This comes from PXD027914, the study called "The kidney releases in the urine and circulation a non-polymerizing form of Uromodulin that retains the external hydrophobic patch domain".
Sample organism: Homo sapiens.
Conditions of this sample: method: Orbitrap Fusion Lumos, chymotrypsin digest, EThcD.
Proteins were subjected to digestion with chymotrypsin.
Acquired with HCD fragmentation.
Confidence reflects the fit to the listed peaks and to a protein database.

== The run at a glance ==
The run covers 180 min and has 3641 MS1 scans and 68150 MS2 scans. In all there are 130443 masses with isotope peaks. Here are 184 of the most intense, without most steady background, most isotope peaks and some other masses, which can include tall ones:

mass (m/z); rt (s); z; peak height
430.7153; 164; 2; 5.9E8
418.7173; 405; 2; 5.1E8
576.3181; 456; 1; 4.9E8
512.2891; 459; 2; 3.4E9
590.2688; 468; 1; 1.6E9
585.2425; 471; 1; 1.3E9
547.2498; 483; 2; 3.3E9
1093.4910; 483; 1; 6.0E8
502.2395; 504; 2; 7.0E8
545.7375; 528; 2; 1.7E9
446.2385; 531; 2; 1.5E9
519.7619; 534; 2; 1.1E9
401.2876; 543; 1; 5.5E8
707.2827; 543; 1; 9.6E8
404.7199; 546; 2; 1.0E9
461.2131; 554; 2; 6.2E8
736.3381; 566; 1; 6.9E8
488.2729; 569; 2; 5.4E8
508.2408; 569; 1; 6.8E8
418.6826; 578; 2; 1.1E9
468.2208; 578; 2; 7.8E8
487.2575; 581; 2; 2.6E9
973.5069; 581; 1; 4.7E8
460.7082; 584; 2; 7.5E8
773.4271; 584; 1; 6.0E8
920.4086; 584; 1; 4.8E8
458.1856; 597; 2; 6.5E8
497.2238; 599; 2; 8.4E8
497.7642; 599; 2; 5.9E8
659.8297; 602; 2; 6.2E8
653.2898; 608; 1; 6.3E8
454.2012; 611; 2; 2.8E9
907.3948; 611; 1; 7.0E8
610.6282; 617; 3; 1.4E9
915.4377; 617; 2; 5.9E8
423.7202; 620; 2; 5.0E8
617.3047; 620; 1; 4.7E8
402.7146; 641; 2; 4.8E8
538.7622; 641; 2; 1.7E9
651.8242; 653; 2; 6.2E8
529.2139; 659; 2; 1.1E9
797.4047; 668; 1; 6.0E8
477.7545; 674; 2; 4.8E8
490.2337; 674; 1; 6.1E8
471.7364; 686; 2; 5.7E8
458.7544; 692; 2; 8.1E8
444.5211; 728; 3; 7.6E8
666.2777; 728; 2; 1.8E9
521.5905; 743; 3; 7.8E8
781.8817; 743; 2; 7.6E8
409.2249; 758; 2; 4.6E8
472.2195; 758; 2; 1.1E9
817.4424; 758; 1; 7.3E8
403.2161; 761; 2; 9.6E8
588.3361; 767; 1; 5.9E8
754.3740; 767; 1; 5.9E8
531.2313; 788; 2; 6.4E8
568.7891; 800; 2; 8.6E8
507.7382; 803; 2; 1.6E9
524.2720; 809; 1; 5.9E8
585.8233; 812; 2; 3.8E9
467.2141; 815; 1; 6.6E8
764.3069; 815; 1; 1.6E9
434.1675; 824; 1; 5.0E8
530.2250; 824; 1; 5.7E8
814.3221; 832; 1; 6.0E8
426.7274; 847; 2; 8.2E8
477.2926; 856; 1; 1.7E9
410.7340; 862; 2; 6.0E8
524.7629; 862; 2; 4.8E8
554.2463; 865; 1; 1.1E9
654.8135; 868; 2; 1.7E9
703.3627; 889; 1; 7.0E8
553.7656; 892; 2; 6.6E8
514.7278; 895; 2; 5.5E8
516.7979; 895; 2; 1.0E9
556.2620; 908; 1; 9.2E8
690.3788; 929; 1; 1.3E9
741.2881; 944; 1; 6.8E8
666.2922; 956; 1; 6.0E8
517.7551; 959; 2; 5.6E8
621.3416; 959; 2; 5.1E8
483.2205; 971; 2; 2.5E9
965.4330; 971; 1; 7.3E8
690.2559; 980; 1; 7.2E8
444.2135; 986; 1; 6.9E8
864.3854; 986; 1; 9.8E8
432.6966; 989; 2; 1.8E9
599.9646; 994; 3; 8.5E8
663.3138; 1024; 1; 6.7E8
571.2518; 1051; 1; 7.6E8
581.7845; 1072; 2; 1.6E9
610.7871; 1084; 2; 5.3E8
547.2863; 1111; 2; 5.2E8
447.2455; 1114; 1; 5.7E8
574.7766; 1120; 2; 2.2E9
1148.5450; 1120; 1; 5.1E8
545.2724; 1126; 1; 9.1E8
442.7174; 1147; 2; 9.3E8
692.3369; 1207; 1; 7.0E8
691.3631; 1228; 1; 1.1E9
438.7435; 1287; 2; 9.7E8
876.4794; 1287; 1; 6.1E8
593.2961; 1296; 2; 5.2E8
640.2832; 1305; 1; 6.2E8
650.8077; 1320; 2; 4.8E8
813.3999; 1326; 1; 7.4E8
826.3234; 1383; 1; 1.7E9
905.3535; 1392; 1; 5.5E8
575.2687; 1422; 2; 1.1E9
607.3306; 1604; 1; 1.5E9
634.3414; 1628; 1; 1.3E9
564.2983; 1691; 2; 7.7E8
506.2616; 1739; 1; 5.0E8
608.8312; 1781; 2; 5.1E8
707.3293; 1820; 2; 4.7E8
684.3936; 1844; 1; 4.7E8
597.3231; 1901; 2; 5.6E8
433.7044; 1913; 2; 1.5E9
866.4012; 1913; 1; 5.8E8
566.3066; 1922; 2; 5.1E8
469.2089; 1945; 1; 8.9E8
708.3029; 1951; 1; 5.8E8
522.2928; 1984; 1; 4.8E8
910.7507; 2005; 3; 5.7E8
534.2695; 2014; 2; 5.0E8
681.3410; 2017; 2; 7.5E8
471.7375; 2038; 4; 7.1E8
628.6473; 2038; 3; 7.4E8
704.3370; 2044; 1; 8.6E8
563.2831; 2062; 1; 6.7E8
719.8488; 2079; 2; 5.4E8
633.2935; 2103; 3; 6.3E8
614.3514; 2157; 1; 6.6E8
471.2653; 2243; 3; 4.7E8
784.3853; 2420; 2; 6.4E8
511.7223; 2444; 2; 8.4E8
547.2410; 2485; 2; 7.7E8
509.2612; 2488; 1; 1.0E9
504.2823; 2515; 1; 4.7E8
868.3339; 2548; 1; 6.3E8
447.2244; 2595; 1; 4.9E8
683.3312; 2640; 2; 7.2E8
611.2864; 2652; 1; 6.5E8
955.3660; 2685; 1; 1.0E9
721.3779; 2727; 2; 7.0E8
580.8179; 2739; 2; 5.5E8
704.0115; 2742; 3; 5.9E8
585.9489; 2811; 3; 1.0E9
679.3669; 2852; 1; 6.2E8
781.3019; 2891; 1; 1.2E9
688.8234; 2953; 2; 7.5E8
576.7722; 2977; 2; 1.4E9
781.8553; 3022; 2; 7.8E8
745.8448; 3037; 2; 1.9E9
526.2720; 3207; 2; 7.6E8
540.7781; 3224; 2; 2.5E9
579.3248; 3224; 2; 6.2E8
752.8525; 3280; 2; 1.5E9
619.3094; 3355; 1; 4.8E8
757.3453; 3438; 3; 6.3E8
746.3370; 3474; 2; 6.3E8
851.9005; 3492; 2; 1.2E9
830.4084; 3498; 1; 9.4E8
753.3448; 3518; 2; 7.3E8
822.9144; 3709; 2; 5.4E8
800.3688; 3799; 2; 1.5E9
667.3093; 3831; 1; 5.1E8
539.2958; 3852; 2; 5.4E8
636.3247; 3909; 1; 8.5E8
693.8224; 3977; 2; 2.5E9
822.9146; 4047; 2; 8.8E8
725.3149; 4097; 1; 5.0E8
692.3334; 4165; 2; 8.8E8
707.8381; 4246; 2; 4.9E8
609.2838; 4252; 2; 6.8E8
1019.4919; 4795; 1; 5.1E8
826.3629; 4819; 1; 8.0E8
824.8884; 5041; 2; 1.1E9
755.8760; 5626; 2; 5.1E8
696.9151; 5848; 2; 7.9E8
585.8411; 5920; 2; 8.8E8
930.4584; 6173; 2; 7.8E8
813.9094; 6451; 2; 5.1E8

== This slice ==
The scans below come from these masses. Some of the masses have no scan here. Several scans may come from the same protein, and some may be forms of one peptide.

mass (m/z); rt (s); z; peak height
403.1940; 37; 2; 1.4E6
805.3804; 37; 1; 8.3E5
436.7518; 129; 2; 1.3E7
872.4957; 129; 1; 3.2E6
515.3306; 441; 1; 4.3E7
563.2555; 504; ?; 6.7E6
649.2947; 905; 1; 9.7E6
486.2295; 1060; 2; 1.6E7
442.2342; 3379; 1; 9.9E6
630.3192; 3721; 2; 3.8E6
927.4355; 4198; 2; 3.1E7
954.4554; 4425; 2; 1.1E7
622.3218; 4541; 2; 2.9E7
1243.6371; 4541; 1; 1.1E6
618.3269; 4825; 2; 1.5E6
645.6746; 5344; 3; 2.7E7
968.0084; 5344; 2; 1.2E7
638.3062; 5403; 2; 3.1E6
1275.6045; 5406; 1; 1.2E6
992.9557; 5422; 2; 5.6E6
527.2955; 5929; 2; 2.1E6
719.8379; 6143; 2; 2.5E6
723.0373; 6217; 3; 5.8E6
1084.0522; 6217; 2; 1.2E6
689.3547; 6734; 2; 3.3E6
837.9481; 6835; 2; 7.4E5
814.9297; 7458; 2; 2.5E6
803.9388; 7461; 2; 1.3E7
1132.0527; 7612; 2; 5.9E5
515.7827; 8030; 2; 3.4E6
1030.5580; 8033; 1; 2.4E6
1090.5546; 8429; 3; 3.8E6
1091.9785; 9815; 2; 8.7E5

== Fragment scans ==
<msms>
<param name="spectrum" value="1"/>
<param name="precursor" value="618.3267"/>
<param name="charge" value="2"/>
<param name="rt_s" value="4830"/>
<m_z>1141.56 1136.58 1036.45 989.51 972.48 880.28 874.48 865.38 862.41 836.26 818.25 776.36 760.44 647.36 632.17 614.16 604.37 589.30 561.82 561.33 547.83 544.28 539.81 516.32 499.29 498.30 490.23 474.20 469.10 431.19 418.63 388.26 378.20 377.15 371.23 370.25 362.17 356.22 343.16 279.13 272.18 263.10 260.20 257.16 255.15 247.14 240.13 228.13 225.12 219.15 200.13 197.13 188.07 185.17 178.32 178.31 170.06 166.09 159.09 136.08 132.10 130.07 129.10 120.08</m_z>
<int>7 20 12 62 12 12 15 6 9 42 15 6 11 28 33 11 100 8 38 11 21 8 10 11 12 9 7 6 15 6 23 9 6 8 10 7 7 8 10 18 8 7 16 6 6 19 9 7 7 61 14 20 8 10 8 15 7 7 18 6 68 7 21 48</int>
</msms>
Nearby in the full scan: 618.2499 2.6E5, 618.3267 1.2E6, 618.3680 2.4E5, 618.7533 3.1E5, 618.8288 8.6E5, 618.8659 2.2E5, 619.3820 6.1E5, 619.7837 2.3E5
Peak labels: 120.08 immonium F, 132.10 y1, 219.15 a2, 247.14 b2, 260.20 y2, 343.16 internal DNL, 362.17 b3, 370.25 y3-H2O, 371.23 y3-NH3, 377.15 internal FDN, 388.26 y3, 474.20 internal DNLM, 490.23 internal FDNL, 498.30 y4-H2O, 499.29 y4-NH3, 516.32 y4, 589.30 b5, 647.36 y5, 760.44 y6, 874.48 y7, 972.48 y8-NH3, 989.51 y8, 1136.58 y9
Candidate peptides:
1. VFDNLMQQKL (99%)

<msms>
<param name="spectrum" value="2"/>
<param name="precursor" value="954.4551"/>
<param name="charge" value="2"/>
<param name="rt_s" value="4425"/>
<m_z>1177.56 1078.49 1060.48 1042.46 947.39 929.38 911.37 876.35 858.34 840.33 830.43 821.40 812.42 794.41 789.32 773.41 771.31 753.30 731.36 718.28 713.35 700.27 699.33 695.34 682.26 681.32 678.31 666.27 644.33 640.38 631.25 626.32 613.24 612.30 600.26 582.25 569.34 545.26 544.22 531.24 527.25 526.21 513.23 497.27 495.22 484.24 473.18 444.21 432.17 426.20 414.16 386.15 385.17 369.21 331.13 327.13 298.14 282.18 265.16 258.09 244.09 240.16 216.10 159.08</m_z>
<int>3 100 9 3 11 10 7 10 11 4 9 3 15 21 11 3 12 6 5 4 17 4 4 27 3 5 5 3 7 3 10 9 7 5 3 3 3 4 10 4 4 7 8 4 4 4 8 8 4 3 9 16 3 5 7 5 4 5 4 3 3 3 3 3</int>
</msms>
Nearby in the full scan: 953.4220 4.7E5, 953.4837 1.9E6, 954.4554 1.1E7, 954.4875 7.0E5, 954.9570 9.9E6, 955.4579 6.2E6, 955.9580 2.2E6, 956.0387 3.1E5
Peak labels: 331.13 internal SQD, 386.15 internal PC[Carbamidomethyl]Q, 426.20 b4-H2O, 432.17 internal SQDT, 444.21 b4, 473.18 internal PC[Carbamidomethyl]QS, 527.25 b5-H2O, 544.22 internal PC[Carbamidomethyl]QSA, 545.26 b5, 626.32 b6-H2O, 631.25 internal PC[Carbamidomethyl]QSAS, 644.33 b6, 713.35 b7-H2O, 731.36 b7, 812.42 b8-H2O, 821.40 y9, 830.43 b8, 1060.48 y11-H2O, 1078.49 y11, 1177.56 y12
Candidate peptides:
1. LSQDTVSVPC[Carbamidomethyl]QSASSASAL (90%)

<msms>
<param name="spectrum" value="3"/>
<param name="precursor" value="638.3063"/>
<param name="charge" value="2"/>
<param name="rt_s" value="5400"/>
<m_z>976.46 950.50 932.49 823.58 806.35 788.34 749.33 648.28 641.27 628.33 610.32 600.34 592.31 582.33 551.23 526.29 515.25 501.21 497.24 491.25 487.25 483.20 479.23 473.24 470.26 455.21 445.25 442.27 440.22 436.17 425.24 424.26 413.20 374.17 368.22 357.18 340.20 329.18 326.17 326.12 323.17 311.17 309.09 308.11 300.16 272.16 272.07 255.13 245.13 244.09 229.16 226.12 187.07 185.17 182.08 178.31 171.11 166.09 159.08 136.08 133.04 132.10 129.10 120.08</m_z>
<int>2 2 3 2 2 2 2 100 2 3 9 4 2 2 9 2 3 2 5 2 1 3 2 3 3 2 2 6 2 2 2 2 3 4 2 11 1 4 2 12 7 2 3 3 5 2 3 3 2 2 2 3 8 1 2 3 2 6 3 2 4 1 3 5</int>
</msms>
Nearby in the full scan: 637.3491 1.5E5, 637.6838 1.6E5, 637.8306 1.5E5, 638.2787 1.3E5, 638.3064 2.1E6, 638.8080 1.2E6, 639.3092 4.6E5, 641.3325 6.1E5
Peak labels: 120.08 immonium F, 133.04 immonium C(cam), 159.08 a2, 166.09 y1, 171.11 internal IG, 187.07 b2, 226.12 internal PQ, 272.16 a3, 300.16 b3, 308.11 y2-H2O, 323.17 internal PPQ, 326.12 y2, 329.18 a4, 357.18 b4, 436.17 y3-H2O, 442.27 a5, 470.26 b5, 483.20 internal PPQC[Carbamidomethyl], 551.23 y4, 600.34 a7, 610.32 b7-H2O, 628.33 b7, 648.28 y5, 749.33 y6, 788.34 y7-H2O, 806.35 y7, 932.49 b10-H2O, 950.50 b10, 976.46 y9
Candidate peptides:
1. GEIGIGTPPQC[Carbamidomethyl]F (99%)

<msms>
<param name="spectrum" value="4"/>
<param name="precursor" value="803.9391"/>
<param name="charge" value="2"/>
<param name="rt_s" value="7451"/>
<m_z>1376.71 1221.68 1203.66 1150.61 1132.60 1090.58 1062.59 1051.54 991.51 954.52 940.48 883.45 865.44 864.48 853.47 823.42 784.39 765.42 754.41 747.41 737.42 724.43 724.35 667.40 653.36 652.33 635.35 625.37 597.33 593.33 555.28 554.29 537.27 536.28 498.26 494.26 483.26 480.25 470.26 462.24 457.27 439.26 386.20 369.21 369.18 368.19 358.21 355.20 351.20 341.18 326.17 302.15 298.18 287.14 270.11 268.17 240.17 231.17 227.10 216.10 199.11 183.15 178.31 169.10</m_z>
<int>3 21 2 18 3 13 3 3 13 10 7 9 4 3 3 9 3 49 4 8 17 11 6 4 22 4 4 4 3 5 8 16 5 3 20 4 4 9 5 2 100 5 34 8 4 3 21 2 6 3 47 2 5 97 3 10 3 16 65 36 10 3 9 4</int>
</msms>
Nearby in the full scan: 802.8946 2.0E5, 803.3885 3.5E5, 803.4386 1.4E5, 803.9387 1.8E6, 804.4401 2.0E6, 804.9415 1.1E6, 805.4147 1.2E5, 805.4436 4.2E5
Peak labels: 169.10 internal PA, 199.11 internal PE-CO, 216.10 b2, 227.10 internal PE, 231.17 y2, 268.17 internal AVP, 270.11 b3-NH3, 287.14 b3, 326.17 internal PEV, 358.21 a4, 368.19 b4-H2O, 369.18 b4-NH3, 369.21 internal PAVT, 386.20 b4, 439.26 y4-H2O, 457.27 y4, 483.26 b5, 498.26 internal PAVTE, 536.28 b6-H2O, 537.27 b6-NH3, 554.29 b6, 555.28 internal PAVTEG, 625.37 a7, 635.35 b7-H2O, 653.36 b7, 667.40 y6, 724.43 y7, 754.41 b8, 853.47 y8, 865.44 b9-H2O, 883.45 b9, 940.48 b10, 954.52 y9, 1132.60 b12-H2O, 1150.61 b12, 1203.66 y12-H2O, 1221.68 y12, 1376.71 b14
Candidate peptides:
1. SQAVPAVTEGPIPEVL (99%)

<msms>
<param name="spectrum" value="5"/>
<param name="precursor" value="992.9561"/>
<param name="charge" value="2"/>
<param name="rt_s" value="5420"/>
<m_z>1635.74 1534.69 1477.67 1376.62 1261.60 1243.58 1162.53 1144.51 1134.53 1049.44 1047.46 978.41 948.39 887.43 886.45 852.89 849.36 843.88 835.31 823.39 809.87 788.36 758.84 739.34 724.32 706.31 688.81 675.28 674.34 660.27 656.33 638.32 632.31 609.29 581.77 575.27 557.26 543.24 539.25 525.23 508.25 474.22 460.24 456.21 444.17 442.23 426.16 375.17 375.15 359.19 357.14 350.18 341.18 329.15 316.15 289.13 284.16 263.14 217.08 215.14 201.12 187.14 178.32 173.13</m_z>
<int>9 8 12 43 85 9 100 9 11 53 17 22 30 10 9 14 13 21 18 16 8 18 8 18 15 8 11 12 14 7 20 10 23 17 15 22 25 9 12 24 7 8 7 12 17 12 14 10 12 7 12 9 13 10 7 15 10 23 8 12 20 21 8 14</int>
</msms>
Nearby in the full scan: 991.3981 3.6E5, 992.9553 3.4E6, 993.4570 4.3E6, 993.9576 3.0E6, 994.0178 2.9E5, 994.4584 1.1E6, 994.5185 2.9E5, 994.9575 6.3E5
Peak labels: 173.13 internal SL-CO, 187.14 a2, 201.12 internal SL, 215.14 b2, 217.08 internal DT, 263.14 y2, 289.13 internal C[Carbamidomethyl]K, 316.15 internal VDT, 350.18 y3, 359.19 internal GTSL, 375.15 internal DTGT, 375.17 b3, 508.25 y5, 525.23 b9^2, 581.77 b10^2, 609.29 y6, 632.31 b5, 688.81 b12^2, 706.31 y7-H2O, 724.32 y7, 739.34 b13^2, 758.84 b14-H2O^2, 823.39 y8, 849.36 b7, 852.89 b16-H2O^2, 978.41 b8, 1049.44 b9, 1134.53 a10, 1144.51 b10-H2O, 1162.53 b10, 1243.58 b11-H2O, 1261.60 b11, 1376.62 b12, 1477.67 b13, 1534.69 b14, 1635.74 b15
Candidate peptides:
1. TLC[Carbamidomethyl]KEGC[Carbamidomethyl]EAIVDTGTSLM (99%)

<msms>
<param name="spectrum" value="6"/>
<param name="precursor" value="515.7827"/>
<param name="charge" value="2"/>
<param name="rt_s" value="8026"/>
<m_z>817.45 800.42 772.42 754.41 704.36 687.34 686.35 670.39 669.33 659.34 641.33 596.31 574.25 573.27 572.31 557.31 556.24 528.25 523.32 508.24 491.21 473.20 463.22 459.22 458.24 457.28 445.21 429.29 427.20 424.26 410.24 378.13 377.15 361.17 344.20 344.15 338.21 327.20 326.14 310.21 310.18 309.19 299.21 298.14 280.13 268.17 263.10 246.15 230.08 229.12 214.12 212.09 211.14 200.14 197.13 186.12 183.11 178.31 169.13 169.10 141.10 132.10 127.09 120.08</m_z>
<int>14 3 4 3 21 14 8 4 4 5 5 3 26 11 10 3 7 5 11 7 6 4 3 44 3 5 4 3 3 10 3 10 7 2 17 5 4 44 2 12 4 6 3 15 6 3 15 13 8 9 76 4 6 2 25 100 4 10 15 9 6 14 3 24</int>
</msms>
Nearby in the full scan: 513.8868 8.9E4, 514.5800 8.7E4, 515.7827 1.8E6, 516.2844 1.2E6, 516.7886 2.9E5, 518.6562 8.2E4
Peak labels: 120.08 immonium F, 132.10 y1, 169.13 internal PV-CO, 186.12 a2, 197.13 internal PV, 211.14 internal LP, 214.12 b2, 229.12 y2-NH3, 230.08 internal DN, 246.15 y2, 263.10 internal FD, 299.21 a3, 309.19 b3-H2O, 310.18 b3-NH3, 310.21 internal VLP, 327.20 b3, 344.15 y3-NH3, 344.20 internal PVF, 361.17 y3, 377.15 internal FDN, 424.26 b4, 457.28 internal LPVF, 459.22 internal PVFD, 491.21 y4-NH3, 508.24 y4, 523.32 b5, 573.27 internal PVFDN, 670.39 b6, 686.35 y6-H2O, 687.34 y6-NH3, 704.36 y6, 800.42 y7-NH3, 817.45 y7
Candidate peptides:
1. NVLPVFDNL (99%)

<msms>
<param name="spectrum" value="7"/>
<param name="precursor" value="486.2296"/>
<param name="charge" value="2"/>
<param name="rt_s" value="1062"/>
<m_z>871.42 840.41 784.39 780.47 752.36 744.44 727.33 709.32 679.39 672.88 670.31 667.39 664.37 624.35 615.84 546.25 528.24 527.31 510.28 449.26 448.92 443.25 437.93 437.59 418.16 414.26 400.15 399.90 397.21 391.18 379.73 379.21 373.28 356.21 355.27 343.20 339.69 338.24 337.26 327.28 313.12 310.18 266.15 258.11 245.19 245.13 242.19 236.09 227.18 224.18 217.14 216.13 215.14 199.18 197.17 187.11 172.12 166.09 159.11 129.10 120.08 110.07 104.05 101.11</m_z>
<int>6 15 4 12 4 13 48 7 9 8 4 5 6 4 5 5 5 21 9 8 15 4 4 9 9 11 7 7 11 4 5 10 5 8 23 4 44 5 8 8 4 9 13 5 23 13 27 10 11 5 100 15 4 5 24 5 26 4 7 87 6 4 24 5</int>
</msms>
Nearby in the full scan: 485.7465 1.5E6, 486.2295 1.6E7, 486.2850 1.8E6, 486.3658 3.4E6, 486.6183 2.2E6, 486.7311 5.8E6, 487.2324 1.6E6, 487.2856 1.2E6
Peak labels: 101.11 immonium K, 104.05 immonium M, 217.14 a2, 245.13 b2, 310.18 y2, 397.21 y3, 670.31 y6, 709.32 y7-H2O, 727.33 y7, 840.41 y8
Candidate peptides:
1. MLGGTDSKY (95%)

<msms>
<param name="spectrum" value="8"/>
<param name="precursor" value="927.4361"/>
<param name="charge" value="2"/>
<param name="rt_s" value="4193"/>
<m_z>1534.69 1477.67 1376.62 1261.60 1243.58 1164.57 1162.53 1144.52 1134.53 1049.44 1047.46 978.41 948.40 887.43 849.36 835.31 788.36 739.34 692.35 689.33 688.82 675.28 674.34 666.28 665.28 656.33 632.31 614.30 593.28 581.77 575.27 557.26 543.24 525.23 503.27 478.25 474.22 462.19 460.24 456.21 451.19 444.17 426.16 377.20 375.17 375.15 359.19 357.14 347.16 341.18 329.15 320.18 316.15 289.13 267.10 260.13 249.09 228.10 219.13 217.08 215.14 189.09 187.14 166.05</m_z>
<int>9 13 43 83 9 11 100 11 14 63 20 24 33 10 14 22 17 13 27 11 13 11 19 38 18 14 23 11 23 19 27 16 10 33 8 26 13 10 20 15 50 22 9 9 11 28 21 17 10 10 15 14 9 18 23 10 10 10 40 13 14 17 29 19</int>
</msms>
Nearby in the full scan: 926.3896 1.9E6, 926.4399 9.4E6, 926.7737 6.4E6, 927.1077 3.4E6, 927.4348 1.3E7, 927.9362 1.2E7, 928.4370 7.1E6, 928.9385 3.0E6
Compared with scan 5, the neutral mass is about 131.04 Da lighter. Shared peaks include scan 5's b10, b10^2, b11, b12, b12^2, b13, b13^2 and b14. Moved by the same mass: scan 5's y3 to 219.13 (y2 here), y5 to 377.20 (y4 here), y6 to 478.25 (y5 here), y7 to 593.28 (y6 here), y8 to 692.35 (y7 here).
Peak labels: 187.14 a2, 189.09 internal TS, 215.14 b2, 217.08 internal DT, 219.13 y2, 260.13 internal TGT, 289.13 internal C[Carbamidomethyl]K, 316.15 internal VDT, 320.18 y3, 347.16 internal TGTS, 359.19 y4-H2O, 375.15 internal DTGT, 375.17 b3, 377.20 y4, 460.24 y5-H2O, 478.25 y5, 503.27 b4, 525.23 b9^2, 575.27 y6-H2O, 581.77 b10^2, 593.28 y6, 614.30 b5-H2O, 632.31 b5, 674.34 y7-H2O, 688.82 b12^2, 689.33 b6, 692.35 y7, 739.34 b13^2, 849.36 b7, 978.41 b8, 1049.44 b9, 1134.53 a10, 1144.52 b10-H2O, 1162.53 b10, 1243.58 b11-H2O, 1261.60 b11, 1376.62 b12, 1477.67 b13, 1534.69 b14
Candidate peptides:
1. TLC[Carbamidomethyl]KEGC[Carbamidomethyl]EAIVDTGTSL (99%)

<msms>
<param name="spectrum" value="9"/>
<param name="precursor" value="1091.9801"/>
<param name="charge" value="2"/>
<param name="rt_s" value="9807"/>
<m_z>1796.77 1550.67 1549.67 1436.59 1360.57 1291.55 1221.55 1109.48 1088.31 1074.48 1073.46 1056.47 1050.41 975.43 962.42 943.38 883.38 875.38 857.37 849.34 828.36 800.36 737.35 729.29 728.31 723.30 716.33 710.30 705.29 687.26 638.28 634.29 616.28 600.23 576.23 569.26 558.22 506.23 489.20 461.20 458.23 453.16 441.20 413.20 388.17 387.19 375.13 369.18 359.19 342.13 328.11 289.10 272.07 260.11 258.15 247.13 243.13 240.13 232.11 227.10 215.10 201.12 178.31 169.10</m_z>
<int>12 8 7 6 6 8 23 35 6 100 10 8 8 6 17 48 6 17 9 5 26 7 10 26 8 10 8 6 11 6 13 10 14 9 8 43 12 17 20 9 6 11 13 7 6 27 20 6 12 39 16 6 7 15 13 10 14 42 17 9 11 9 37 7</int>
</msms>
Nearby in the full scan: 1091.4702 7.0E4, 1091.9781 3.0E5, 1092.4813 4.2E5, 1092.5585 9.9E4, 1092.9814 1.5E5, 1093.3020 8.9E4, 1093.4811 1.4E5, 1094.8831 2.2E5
Peak labels: 201.12 internal SI, 215.10 internal VD, 227.10 internal EP, 232.11 internal C[Carbamidomethyl]V-CO, 240.13 b3-H2O, 243.13 internal IE, 247.13 y2, 258.15 b3, 260.11 internal C[Carbamidomethyl]V, 289.10 internal QC[Carbamidomethyl], 328.11 internal PDD, 342.13 internal PEN[Deamidated], 359.19 a4, 369.18 b4-H2O, 375.13 internal C[Carbamidomethyl]VD, 387.19 b4, 388.17 internal QC[Carbamidomethyl]V, 441.20 internal PDDL, 489.20 internal PEN[Deamidated]F, 506.23 y4, 569.26 internal PDDLQ, 576.23 internal PEN[Deamidated]FS, 616.28 y5-H2O, 634.29 y5, 710.30 b7-H2O, 723.30 internal PEN[Deamidated]FSF, 728.31 b7, 729.29 internal PDDLQC[Carbamidomethyl], 857.37 b8-H2O, 875.38 b8, 962.42 b9, 1056.47 y9-H2O, 1074.48 y9, 1109.48 b10, 1221.55 y10, 1291.55 y11-NH3, 1436.59 b13, 1549.67 b14, 1550.67 b14 M+1, 1796.77 y15
Candidate peptides:
1. GSIEPEN[Deamidated]FSFPDDLQC[Carbamidomethyl]VDL (95%)

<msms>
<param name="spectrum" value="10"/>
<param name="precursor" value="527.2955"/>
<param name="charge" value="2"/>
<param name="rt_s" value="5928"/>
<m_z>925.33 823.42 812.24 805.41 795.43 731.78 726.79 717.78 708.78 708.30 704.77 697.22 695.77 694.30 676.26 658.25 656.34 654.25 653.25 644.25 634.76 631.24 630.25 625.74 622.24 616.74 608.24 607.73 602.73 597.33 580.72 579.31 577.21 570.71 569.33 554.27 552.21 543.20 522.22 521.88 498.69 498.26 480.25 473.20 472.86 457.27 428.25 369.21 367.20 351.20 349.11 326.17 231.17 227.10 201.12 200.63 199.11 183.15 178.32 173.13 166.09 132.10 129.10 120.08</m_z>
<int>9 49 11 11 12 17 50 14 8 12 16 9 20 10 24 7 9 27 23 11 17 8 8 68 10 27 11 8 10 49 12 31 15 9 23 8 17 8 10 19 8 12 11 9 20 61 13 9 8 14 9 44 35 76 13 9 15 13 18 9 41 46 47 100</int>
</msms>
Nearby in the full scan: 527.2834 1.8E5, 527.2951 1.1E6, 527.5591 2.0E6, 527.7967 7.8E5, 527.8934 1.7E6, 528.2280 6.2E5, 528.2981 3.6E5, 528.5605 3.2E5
Compared with scan 4, the neutral mass is about 553.29 Da lighter. The peaks in common include scan 4's y2 and y4. Moved by the same mass: scan 4's b8 to 201.12 (b2 here), b12 to 597.33 (b6 here), b14 to 823.42 (b8 here).
Peak labels: 132.10 y1, 173.13 a2, 201.12 b2, 231.17 y2, 326.17 internal PEV, 457.27 y4, 569.33 a6, 579.31 b6-H2O, 597.33 b6, 795.43 a8, 805.41 b8-H2O, 823.42 b8
Candidate peptides:
1. VTEGPIPEVL (80%)

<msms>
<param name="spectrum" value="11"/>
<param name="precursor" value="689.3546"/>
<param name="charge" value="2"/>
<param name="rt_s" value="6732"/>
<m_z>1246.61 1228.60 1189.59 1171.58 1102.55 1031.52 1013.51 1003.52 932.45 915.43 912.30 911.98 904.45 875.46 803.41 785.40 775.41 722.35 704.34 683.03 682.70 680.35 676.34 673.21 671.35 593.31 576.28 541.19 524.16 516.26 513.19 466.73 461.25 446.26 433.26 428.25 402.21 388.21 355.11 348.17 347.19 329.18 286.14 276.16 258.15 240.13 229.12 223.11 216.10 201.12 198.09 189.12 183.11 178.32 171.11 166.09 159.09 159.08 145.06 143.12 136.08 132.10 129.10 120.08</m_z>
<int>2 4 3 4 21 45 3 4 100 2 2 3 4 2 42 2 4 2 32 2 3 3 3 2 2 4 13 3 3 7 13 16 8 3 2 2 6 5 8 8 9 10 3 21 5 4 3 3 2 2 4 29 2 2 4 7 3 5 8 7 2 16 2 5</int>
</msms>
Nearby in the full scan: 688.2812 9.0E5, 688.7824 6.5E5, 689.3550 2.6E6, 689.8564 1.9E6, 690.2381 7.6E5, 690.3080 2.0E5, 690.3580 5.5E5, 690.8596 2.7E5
Peak labels: 132.10 y1, 145.06 internal SG, 159.08 internal AS, 171.11 y2-H2O, 183.11 a2, 189.12 y2, 198.09 internal ASG-H2O, 201.12 internal LD-CO, 216.10 internal ASG, 229.12 internal LD, 258.15 y3-H2O, 276.16 y3, 329.18 y4-H2O, 347.19 y4, 348.17 b3, 402.21 b7^2, 428.25 y5-H2O, 433.26 a4, 446.26 y5, 461.25 b4, 466.73 b8^2, 516.26 b9^2, 576.28 b5, 676.34 a6, 680.35 precursor-H2O^2, 704.34 b6, 775.41 a7, 785.40 b7-H2O, 803.41 b7, 904.45 a8, 915.43 b8-NH3, 932.45 b8, 1003.52 a9, 1013.51 b9-H2O, 1031.52 b9, 1102.55 b10, 1171.58 b11-H2O, 1189.59 b11, 1228.60 b12-H2O, 1246.61 b12
Candidate peptides:
1. [Gln->pyro-Glu]-QVHLDQVEVASGL (99%)

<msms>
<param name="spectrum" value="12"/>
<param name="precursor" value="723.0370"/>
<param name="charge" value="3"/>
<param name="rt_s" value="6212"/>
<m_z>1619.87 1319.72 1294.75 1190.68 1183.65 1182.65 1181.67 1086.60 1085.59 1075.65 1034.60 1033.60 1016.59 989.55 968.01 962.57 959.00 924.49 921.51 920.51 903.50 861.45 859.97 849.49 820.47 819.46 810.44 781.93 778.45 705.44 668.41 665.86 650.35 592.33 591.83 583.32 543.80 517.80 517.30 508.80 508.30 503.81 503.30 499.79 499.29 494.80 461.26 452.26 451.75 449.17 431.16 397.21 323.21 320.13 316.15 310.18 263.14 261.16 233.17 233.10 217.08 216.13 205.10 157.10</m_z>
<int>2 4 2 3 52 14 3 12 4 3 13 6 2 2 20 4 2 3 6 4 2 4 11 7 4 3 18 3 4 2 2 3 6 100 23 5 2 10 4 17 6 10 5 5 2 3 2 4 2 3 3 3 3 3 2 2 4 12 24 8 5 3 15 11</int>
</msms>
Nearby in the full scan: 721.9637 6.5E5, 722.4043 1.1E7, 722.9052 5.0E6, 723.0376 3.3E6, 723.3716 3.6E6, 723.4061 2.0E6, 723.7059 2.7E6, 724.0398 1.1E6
Peak labels: 205.10 a2, 233.10 b2, 310.18 y2, 316.15 internal SEV, 320.13 b3, 397.21 y3, 431.16 b4-H2O, 449.17 b4, 650.35 y6, 778.45 y7, 781.93 y15^2, 810.44 y16^2, 849.49 y8, 859.97 y17^2, 924.49 y18^2, 959.00 y19-H2O^2, 962.57 y9, 968.01 y19^2, 1075.65 y10, 1190.68 y11, 1319.72 y12, 1619.87 y16
Candidate peptides:
1. TMSEVGGSVEDLIAKGPVSKY (99%)

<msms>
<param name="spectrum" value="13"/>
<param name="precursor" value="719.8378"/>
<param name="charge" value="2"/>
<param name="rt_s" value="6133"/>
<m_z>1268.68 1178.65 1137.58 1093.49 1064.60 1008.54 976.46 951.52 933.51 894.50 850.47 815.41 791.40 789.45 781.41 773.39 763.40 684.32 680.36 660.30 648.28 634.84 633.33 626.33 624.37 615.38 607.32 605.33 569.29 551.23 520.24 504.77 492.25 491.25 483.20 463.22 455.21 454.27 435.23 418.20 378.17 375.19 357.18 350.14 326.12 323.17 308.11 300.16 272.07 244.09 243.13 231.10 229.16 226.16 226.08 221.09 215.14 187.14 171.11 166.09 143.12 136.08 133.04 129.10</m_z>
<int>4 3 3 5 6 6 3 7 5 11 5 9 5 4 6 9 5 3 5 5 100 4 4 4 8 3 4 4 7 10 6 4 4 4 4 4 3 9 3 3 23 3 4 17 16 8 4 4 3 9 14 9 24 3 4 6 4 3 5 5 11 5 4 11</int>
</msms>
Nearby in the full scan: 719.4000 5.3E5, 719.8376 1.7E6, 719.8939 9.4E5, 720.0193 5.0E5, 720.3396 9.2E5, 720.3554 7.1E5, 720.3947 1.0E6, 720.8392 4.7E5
Against scan 3, this peptide measures about 163.06 Da heavier. Shared peaks include scan 3's y1, y2, y4, y5 and y9. Moved by the same mass: scan 3's b2 to 350.14 (b3 here), b3 to 463.22 (b4 here), b4 to 520.24 (b5 here), b5 to 633.33 (b6 here), b7 to 791.40 (b8 here).
Peak labels: 133.04 immonium C(cam), 136.08 immonium Y, 166.09 y1, 221.09 b2, 300.16 internal GEI, 308.11 y2-H2O, 323.17 internal PPQ, 326.12 y2, 350.14 b3, 357.18 internal GEIG, 435.23 a4, 463.22 b4, 483.20 internal PPQC[Carbamidomethyl], 492.25 a5, 520.24 b5, 551.23 y4, 605.33 a6, 633.33 b6, 648.28 y5, 763.40 a8, 773.39 b8-H2O, 791.40 b8, 976.46 y9
Candidate peptides:
1. YGEIGIGTPPQC[Carbamidomethyl]F (99%)

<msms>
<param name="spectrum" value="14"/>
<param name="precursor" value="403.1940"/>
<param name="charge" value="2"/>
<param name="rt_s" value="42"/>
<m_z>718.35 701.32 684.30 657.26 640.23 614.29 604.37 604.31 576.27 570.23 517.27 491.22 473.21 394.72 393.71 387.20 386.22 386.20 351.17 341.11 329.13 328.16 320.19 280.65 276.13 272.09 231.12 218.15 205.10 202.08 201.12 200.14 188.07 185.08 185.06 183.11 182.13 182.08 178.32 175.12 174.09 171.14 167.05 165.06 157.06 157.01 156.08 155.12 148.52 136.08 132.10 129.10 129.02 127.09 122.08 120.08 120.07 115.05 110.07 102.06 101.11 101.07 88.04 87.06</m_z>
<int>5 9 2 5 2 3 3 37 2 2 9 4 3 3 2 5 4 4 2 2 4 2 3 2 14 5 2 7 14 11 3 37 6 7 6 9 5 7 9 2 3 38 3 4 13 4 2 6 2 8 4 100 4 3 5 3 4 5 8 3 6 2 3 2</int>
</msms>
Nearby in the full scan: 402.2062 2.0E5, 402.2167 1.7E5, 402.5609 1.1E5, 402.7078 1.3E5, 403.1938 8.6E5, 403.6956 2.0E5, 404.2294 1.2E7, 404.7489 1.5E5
Peak labels: 87.06 immonium N, 88.04 immonium D, 132.10 y1, 174.09 a2, 185.06 b2-NH3, 202.08 b2, 272.09 b3-NH3, 329.13 b6-NH3^2, 351.17 y6-NH3^2, 386.20 y3-NH3, 473.21 internal SNRD, 517.27 y4, 604.31 y5, 657.26 b6-NH3, 701.32 y6-NH3, 718.35 y6
Candidate peptides:
1. SNSNRDL (99%)

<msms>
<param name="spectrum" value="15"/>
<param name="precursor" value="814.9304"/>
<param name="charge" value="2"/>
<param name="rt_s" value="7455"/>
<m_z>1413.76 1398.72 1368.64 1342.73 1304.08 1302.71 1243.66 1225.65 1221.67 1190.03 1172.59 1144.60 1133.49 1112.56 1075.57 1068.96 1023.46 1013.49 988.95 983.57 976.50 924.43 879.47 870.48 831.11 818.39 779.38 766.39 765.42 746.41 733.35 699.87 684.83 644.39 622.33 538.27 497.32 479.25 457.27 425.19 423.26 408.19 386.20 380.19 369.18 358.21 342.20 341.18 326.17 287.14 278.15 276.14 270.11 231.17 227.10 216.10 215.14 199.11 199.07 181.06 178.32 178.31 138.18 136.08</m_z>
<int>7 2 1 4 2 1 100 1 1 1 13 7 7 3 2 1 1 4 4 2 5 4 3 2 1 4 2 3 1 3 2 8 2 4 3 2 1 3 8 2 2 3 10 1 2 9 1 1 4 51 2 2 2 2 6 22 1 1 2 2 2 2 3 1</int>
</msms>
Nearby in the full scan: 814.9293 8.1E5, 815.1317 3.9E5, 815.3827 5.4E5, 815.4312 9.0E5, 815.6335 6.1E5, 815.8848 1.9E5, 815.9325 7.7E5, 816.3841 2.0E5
Peak labels: 199.07 b2-NH3, 199.11 internal PE-CO, 216.10 b2, 227.10 internal PE, 231.17 y2, 270.11 b3-NH3, 287.14 b3, 326.17 internal PEV, 342.20 y3-H2O, 358.21 a4, 369.18 b4-NH3, 386.20 b4, 457.27 y4, 976.50 y9, 1075.57 y10, 1144.60 a12, 1172.59 b12, 1225.65 y12-H2O, 1243.66 y12, 1342.73 y13, 1413.76 y14
Candidate peptides:
1. SQAVPAVTEGPIPEVL + a sodium ion in place of a proton (+21.982 Da) (site open) (40%)

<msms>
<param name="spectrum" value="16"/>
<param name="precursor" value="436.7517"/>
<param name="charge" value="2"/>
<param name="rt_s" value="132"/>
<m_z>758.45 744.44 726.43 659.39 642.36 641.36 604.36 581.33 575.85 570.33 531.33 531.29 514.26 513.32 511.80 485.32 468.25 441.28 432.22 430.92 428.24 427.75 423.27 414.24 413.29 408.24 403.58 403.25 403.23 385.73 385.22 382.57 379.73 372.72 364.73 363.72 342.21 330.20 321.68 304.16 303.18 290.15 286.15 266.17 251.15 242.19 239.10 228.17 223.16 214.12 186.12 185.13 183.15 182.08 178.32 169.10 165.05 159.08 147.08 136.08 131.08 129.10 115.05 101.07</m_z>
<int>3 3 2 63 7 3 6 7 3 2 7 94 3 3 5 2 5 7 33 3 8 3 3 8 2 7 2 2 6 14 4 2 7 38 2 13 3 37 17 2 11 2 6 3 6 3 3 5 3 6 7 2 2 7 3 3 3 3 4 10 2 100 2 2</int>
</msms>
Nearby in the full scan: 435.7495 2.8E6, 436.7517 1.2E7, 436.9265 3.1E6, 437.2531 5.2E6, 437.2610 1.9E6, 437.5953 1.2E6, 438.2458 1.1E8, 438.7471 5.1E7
Peak labels: 101.07 immonium Q, 115.05 b2, 147.08 y1, 186.12 a3, 214.12 b3, 228.17 internal VK, 286.15 y2-NH3, 303.18 y2, 321.68 y5-NH3^2, 330.20 y5^2, 342.21 b4, 363.72 b7^2, 379.73 y6^2, 385.22 internal VER, 408.24 y7^2, 413.29 a5, 423.27 b5-H2O, 427.75 precursor-H2O^2, 428.24 precursor-NH3^2, 432.22 y3, 441.28 b5, 513.32 internal KVER, 514.26 y4-NH3, 531.29 y4, 570.33 b6, 642.36 y5-NH3, 659.39 y5, 726.43 b7, 758.45 y6
Candidate peptides:
1. GGVKVERQ (99%)

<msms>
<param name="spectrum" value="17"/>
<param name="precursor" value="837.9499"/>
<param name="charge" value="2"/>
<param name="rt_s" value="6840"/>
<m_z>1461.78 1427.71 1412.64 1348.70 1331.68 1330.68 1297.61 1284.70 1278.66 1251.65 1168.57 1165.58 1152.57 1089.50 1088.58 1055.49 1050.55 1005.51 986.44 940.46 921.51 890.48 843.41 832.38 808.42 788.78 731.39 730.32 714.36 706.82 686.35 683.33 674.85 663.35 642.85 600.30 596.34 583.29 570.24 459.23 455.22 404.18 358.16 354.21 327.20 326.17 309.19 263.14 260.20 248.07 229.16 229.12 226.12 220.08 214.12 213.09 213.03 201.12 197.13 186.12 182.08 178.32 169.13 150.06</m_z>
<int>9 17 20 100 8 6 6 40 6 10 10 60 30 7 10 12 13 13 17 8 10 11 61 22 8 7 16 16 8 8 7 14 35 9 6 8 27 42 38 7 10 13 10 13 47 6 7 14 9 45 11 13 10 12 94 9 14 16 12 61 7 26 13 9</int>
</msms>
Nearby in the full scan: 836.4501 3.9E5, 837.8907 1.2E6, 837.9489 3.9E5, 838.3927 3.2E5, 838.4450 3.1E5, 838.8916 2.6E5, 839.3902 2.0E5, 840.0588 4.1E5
Relative to scan 6, this peptide measures about 644.33 Da heavier. Shared peaks include scan 6's b2 and b3. Shifted by that mass: scan 6's y2 to 890.48 (y7 here), y3 to 1005.51 (y8 here), y4 to 1152.57 (y9 here), y6 to 1348.70 (y11 here), y7 to 1461.78 (y12 here).
Peak labels: 186.12 a2, 214.12 b2, 260.20 y2, 309.19 b3-H2O, 327.20 b3, 459.23 internal PVFD, 642.85 y11-CH4SO^2, 663.35 y5, 674.85 y11^2, 686.35 internal PVFDNL, 731.39 y12^2, 890.48 y7, 1005.51 y8, 1088.58 y9-CH4SO, 1152.57 y9, 1251.65 y10, 1284.70 y11-CH4SO, 1330.68 y11-H2O, 1331.68 y11-NH3, 1348.70 y11, 1461.78 y12
Candidate peptides:
1. NVLPVFDNLM[Oxidation]QQKL (99%)

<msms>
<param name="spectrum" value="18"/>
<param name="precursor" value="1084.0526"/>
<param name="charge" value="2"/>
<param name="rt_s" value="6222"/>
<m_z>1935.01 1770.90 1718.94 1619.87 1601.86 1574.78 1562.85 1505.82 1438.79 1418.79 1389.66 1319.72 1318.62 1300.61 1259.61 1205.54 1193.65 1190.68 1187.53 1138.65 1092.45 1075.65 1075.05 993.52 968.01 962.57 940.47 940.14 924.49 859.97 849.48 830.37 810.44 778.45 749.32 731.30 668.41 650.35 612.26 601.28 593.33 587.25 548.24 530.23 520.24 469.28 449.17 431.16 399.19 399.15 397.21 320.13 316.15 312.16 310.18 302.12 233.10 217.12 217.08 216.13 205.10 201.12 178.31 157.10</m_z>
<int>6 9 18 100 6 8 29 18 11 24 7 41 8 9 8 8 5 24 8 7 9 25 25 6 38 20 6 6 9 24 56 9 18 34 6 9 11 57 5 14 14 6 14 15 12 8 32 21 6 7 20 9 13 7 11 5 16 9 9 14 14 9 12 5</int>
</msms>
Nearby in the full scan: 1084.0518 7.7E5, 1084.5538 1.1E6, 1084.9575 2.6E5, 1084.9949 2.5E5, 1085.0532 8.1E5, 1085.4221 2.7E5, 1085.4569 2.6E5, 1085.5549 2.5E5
The same neutral mass as scan 12, at another charge and at about the same time. The peaks in common include scan 12's y10, y11, y12, y16, y16^2, y17^2, y18^2 and y19^2.
Peak labels: 157.10 internal VG, 205.10 a2, 216.13 internal SK, 217.08 internal SE, 233.10 b2, 302.12 b3-H2O, 310.18 y2, 316.15 internal SEV, 320.13 b3, 397.21 y3, 431.16 b4-H2O, 449.17 b4, 520.24 a5, 530.23 b5-H2O, 548.24 b5, 587.25 b6-H2O, 593.33 y5, 650.35 y6, 731.30 b8-H2O, 749.32 b8, 778.45 y7, 810.44 y16^2, 830.37 b9-H2O, 849.48 y8, 859.97 y17^2, 924.49 y18^2, 962.57 y9, 968.01 y19^2, 993.52 b20^2, 1075.05 precursor-H2O^2, 1075.65 y10, 1092.45 b11, 1187.53 b12-H2O, 1190.68 y11, 1205.54 b12, 1300.61 b13-H2O, 1318.62 b13, 1319.72 y12, 1389.66 b14, 1418.79 y13, 1505.82 y14, 1562.85 y15, 1574.78 b16, 1601.86 y16-H2O, 1619.87 y16, 1718.94 y17, 1770.90 b18, 1935.01 y19
Candidate peptides:
1. TMSEVGGSVEDLIAKGPVSKY (99%)

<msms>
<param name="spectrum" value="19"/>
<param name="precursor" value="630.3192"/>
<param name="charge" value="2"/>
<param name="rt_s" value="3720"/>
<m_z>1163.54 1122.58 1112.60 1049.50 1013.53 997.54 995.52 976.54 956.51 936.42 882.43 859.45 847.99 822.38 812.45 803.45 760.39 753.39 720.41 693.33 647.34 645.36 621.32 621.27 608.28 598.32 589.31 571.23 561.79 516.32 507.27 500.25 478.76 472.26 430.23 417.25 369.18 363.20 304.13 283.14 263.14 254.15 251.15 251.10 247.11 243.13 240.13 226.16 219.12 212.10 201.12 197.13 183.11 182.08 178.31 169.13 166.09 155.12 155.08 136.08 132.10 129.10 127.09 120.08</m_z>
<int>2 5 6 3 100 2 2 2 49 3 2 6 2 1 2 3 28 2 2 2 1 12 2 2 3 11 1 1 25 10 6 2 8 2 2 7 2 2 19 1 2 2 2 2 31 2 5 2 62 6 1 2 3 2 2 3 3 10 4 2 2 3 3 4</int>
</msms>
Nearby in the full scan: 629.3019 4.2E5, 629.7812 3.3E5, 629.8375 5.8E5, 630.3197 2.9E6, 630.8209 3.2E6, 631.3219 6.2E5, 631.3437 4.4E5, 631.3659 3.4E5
Peak labels: 127.09 internal GP-CO, 132.10 y1, 155.08 internal GP, 169.13 internal PV-CO, 183.11 b2-CH4SO, 197.13 internal PV, 219.12 a2, 240.13 b3-CH4SO, 243.13 y2-H2O, 247.11 b2, 254.15 internal VGP, 304.13 b3, 369.18 internal GPVD, 417.25 y3, 430.23 y7^2, 472.26 a5, 478.76 y8^2, 500.25 b5, 507.27 y9^2, 516.32 y4, 598.32 precursor-CH4SO^2, 621.32 precursor-H2O^2, 645.36 y5, 760.39 y6, 859.45 y7, 956.51 y8, 995.52 y9-H2O, 1013.53 y9, 1112.60 y10
Candidate peptides:
1. M[Oxidation]VGPVDEVREL (99%)

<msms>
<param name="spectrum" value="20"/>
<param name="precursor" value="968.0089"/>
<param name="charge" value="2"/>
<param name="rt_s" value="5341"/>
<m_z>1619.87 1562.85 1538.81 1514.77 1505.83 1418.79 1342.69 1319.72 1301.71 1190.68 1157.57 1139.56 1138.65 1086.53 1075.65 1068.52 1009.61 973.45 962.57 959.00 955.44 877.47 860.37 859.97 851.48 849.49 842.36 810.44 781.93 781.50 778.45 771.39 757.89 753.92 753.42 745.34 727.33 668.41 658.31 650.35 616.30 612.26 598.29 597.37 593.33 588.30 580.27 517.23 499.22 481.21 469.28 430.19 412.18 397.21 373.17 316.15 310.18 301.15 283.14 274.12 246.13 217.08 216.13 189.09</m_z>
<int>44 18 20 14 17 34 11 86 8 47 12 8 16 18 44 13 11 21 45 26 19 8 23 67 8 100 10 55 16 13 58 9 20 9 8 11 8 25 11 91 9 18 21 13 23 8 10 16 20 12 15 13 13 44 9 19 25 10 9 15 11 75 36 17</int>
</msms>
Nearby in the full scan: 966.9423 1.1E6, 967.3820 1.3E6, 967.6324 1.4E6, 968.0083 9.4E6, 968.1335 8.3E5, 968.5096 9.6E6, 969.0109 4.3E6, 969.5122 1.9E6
Compared with scan 12, the neutral mass is about 232.09 Da lighter. The peaks in common include that scan's y9, y10, y11, y12, y15^2, y16, y16^2 and y17^2. Shifted by that mass: scan 12's b4 to 217.08 (b2 here).
Peak labels: 189.09 a2, 216.13 internal SK, 217.08 b2, 301.15 internal VGGS, 310.18 y2, 316.15 b3, 373.17 b4, 397.21 y3, 412.18 b5-H2O, 430.19 b5, 499.22 b6-H2O, 517.23 b6, 588.30 a7, 593.33 y5, 598.29 b7-H2O, 616.30 b7, 650.35 y6, 727.33 b8-H2O, 745.34 b8, 753.42 y14^2, 753.92 y14^2 M+1, 778.45 y7, 781.93 y15^2, 810.44 y16^2, 842.36 b9-H2O, 849.49 y8, 859.97 y17^2, 860.37 b9, 877.47 b18^2, 955.44 b10-H2O, 959.00 precursor-H2O^2, 962.57 y9, 973.45 b10, 1068.52 b11-H2O, 1075.65 y10, 1086.53 b11, 1139.56 b12-H2O, 1157.57 b12, 1190.68 y11, 1301.71 y12-H2O, 1319.72 y12, 1342.69 b14, 1418.79 y13, 1505.83 y14, 1538.81 b16, 1562.85 y15, 1619.87 y16
Candidate peptides:
1. SEVGGSVEDLIAKGPVSKY (99%)

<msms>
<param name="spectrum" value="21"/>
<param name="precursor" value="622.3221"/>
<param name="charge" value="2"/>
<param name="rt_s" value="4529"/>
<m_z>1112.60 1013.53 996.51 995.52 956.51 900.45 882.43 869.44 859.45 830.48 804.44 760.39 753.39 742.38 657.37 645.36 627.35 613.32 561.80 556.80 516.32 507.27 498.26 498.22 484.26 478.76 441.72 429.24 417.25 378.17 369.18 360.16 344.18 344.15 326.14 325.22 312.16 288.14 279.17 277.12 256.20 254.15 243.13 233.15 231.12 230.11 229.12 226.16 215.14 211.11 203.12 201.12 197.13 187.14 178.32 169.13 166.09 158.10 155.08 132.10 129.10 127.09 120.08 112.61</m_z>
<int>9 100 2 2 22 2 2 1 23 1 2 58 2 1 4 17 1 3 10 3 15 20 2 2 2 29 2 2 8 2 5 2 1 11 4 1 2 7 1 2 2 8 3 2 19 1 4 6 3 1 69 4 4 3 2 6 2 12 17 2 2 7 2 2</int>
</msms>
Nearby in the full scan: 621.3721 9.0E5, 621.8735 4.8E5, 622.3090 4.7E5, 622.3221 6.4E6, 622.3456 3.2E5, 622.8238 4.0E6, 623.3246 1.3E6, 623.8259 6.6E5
Compared with scan 19, the neutral mass is about 15.99 Da lighter. Shared peaks include that scan's y5, y6, y7, y8, y8^2, y9, y9^2 and y10. Shifted by that mass: that scan's b2 to 231.12, b3 to 288.14, b5 to 484.26.
Peak labels: 127.09 internal GP-CO, 132.10 y1, 155.08 internal GP, 169.13 internal PV-CO, 197.13 internal PV, 201.12 internal EV-CO, 203.12 a2, 211.11 internal EV-H2O, 229.12 internal EV, 231.12 b2, 243.13 y2-H2O, 254.15 internal VGP, 288.14 b3, 312.16 internal PVD, 326.14 internal VDE-H2O, 344.15 internal VDE, 369.18 internal GPVD, 417.25 y3, 478.76 y8^2, 484.26 b5, 498.26 y9-H2O^2, 507.27 y9^2, 516.32 y4, 556.80 y10^2, 613.32 precursor-H2O^2, 627.35 y5-H2O, 645.36 y5, 742.38 y6-H2O, 760.39 y6, 859.45 y7, 956.51 y8, 995.52 y9-H2O, 996.51 y9-NH3, 1013.53 y9, 1112.60 y10
Candidate peptides:
1. MVGPVDEVREL (99%)

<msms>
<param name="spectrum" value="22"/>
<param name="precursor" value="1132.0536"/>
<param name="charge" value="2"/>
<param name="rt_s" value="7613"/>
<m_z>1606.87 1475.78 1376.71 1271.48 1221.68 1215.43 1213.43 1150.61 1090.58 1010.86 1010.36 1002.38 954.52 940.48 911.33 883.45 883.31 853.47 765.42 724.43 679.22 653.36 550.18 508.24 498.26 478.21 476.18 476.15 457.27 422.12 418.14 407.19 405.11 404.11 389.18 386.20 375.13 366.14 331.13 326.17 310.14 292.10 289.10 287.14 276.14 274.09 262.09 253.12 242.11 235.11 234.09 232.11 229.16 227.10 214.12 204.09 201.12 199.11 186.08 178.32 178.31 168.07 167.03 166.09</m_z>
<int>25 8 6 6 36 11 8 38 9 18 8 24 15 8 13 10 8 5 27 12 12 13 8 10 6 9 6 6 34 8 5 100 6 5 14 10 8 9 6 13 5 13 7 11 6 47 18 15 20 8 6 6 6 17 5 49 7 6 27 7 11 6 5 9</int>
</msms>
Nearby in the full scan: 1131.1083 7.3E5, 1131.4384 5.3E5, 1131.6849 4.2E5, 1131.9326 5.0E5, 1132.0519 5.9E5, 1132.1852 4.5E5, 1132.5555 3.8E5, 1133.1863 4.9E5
Peak labels: 168.07 HexNAc-2H2O, 186.08 HexNAc-H2O, 199.11 internal PE-CO, 201.12 internal VT, 204.09 HexNAc, 227.10 internal PE, 274.09 NeuAc-H2O, 287.14 b3, 292.10 NeuAc, 326.17 internal PEV, 366.14 HexHexNAc, 386.20 b4, 457.27 y4, 498.26 internal PAVTE, 653.36 b7, 724.43 y7, 853.47 y8, 883.45 b9, 940.48 b10, 954.52 y9, 1150.61 b12, 1221.68 y12, 1376.71 b14, 1475.78 b15, 1606.87 Y0
Candidate peptides:
1. SQAVPAVTEGPIPEVL plus O-linked sugar of composition HexNAc1Hex1NeuAc1 (+656.228 Da), site not determined (90%)

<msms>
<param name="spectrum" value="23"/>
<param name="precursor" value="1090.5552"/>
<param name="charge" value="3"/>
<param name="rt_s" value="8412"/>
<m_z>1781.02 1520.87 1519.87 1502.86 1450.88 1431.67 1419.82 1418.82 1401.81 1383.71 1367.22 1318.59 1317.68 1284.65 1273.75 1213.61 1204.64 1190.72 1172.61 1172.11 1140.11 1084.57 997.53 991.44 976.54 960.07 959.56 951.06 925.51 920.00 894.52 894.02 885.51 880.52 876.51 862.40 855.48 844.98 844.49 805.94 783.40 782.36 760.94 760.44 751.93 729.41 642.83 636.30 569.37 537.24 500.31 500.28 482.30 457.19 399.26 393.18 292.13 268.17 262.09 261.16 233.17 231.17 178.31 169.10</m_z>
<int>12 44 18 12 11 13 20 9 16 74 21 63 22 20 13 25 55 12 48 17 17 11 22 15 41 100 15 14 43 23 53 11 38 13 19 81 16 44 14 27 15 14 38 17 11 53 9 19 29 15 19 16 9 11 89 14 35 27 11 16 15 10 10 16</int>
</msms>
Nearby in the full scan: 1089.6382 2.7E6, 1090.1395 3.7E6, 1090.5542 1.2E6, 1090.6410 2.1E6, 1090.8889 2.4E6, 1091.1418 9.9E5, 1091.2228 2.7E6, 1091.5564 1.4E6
Peak labels: 169.10 internal PA, 262.09 internal TC[Carbamidomethyl], 292.13 y2, 393.18 y3, 457.19 internal PTEE, 500.28 b4, 537.24 y5, 636.30 y6, 642.83 b12^2, 783.40 b7, 805.94 b15^2, 855.48 b16^2, 862.40 y8, 920.00 b17^2, 976.54 b18^2, 991.44 y9, 997.53 b9, 1140.11 b21^2, 1204.64 b22^2, 1213.61 b11, 1284.65 b12, 1317.68 b24^2, 1318.59 y12, 1367.22 b25^2, 1383.71 b13, 1431.67 y13
Candidate peptides:
1. RLTEPADTITDAVKVVELPTEEPEVGSTC[Carbamidomethyl]L (99%)

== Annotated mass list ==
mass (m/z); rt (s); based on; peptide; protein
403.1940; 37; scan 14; SNSNRDL; -
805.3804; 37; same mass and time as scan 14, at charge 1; SNSNRDL; -
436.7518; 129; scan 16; GGVKVERQ; CTSD
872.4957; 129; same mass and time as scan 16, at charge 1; GGVKVERQ; CTSD
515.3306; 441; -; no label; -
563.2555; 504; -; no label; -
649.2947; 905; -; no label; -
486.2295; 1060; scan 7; MLGGTDSKY; CTSD
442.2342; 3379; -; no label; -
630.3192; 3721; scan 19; M[Oxidation]VGPVDEVREL; CTSD
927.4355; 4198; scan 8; TLC[Carbamidomethyl]KEGC[Carbamidomethyl]EAIVDTGTSL; CTSD
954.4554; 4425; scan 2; LSQDTVSVPC[Carbamidomethyl]QSASSASAL; CTSD
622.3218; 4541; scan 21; MVGPVDEVREL; CTSD
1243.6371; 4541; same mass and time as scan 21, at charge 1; MVGPVDEVREL; CTSD
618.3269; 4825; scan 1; VFDNLMQQKL; CTSD
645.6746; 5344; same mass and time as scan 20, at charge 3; SEVGGSVEDLIAKGPVSKY; CTSD
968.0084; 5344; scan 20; SEVGGSVEDLIAKGPVSKY; CTSD
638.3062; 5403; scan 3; GEIGIGTPPQC[Carbamidomethyl]F; CTSD
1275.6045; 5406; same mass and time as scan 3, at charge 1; GEIGIGTPPQC[Carbamidomethyl]F; CTSD
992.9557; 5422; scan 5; TLC[Carbamidomethyl]KEGC[Carbamidomethyl]EAIVDTGTSLM; CTSD
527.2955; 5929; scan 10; VTEGPIPEVL (uncertain); CTSD, if the peptide is right
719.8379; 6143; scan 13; YGEIGIGTPPQC[Carbamidomethyl]F; CTSD
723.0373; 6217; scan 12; TMSEVGGSVEDLIAKGPVSKY; CTSD
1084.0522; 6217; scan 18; TMSEVGGSVEDLIAKGPVSKY; CTSD
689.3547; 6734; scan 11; [Gln->pyro-Glu]-QVHLDQVEVASGL; CTSD
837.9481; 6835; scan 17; NVLPVFDNLM[Oxidation]QQKL; CTSD
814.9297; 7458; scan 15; SQAVPAVTEGPIPEVL with a sodium ion in place of a proton (+21.982 Da); the site is not settled (only a guess); CTSD, if the peptide is right
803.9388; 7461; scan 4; SQAVPAVTEGPIPEVL; CTSD
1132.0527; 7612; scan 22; SQAVPAVTEGPIPEVL and O-linked sugar of composition HexNAc1Hex1NeuAc1 (+656.228 Da), position not fixed by the fragments; CTSD
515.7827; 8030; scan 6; NVLPVFDNL; CTSD
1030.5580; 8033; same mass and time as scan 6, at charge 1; NVLPVFDNL; CTSD
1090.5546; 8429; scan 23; RLTEPADTITDAVKVVELPTEEPEVGSTC[Carbamidomethyl]L; KLK1
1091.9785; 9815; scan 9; GSIEPEN[Deamidated]FSFPDDLQC[Carbamidomethyl]VDL; KLK1

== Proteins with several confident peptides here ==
- Scans 1, 2, 3, 4, 5, 6, 7, 8, 11, 12, 13, 16, 17, 18, 19, 20, 21 and 22: 15 peptides of Cathepsin D (CTSD, P07339). These scans cover residues 35-71, 80-92, 151-177, 210-223, 246-254 and 271-311 of its 412 residues. Scans 10 and 15 may belong here too.
- Scans 9 and 23: 2 peptides of Kallikrein-1 (KLK1, P06870). These scans cover residues 125-154 and 159-177 of its 262 residues.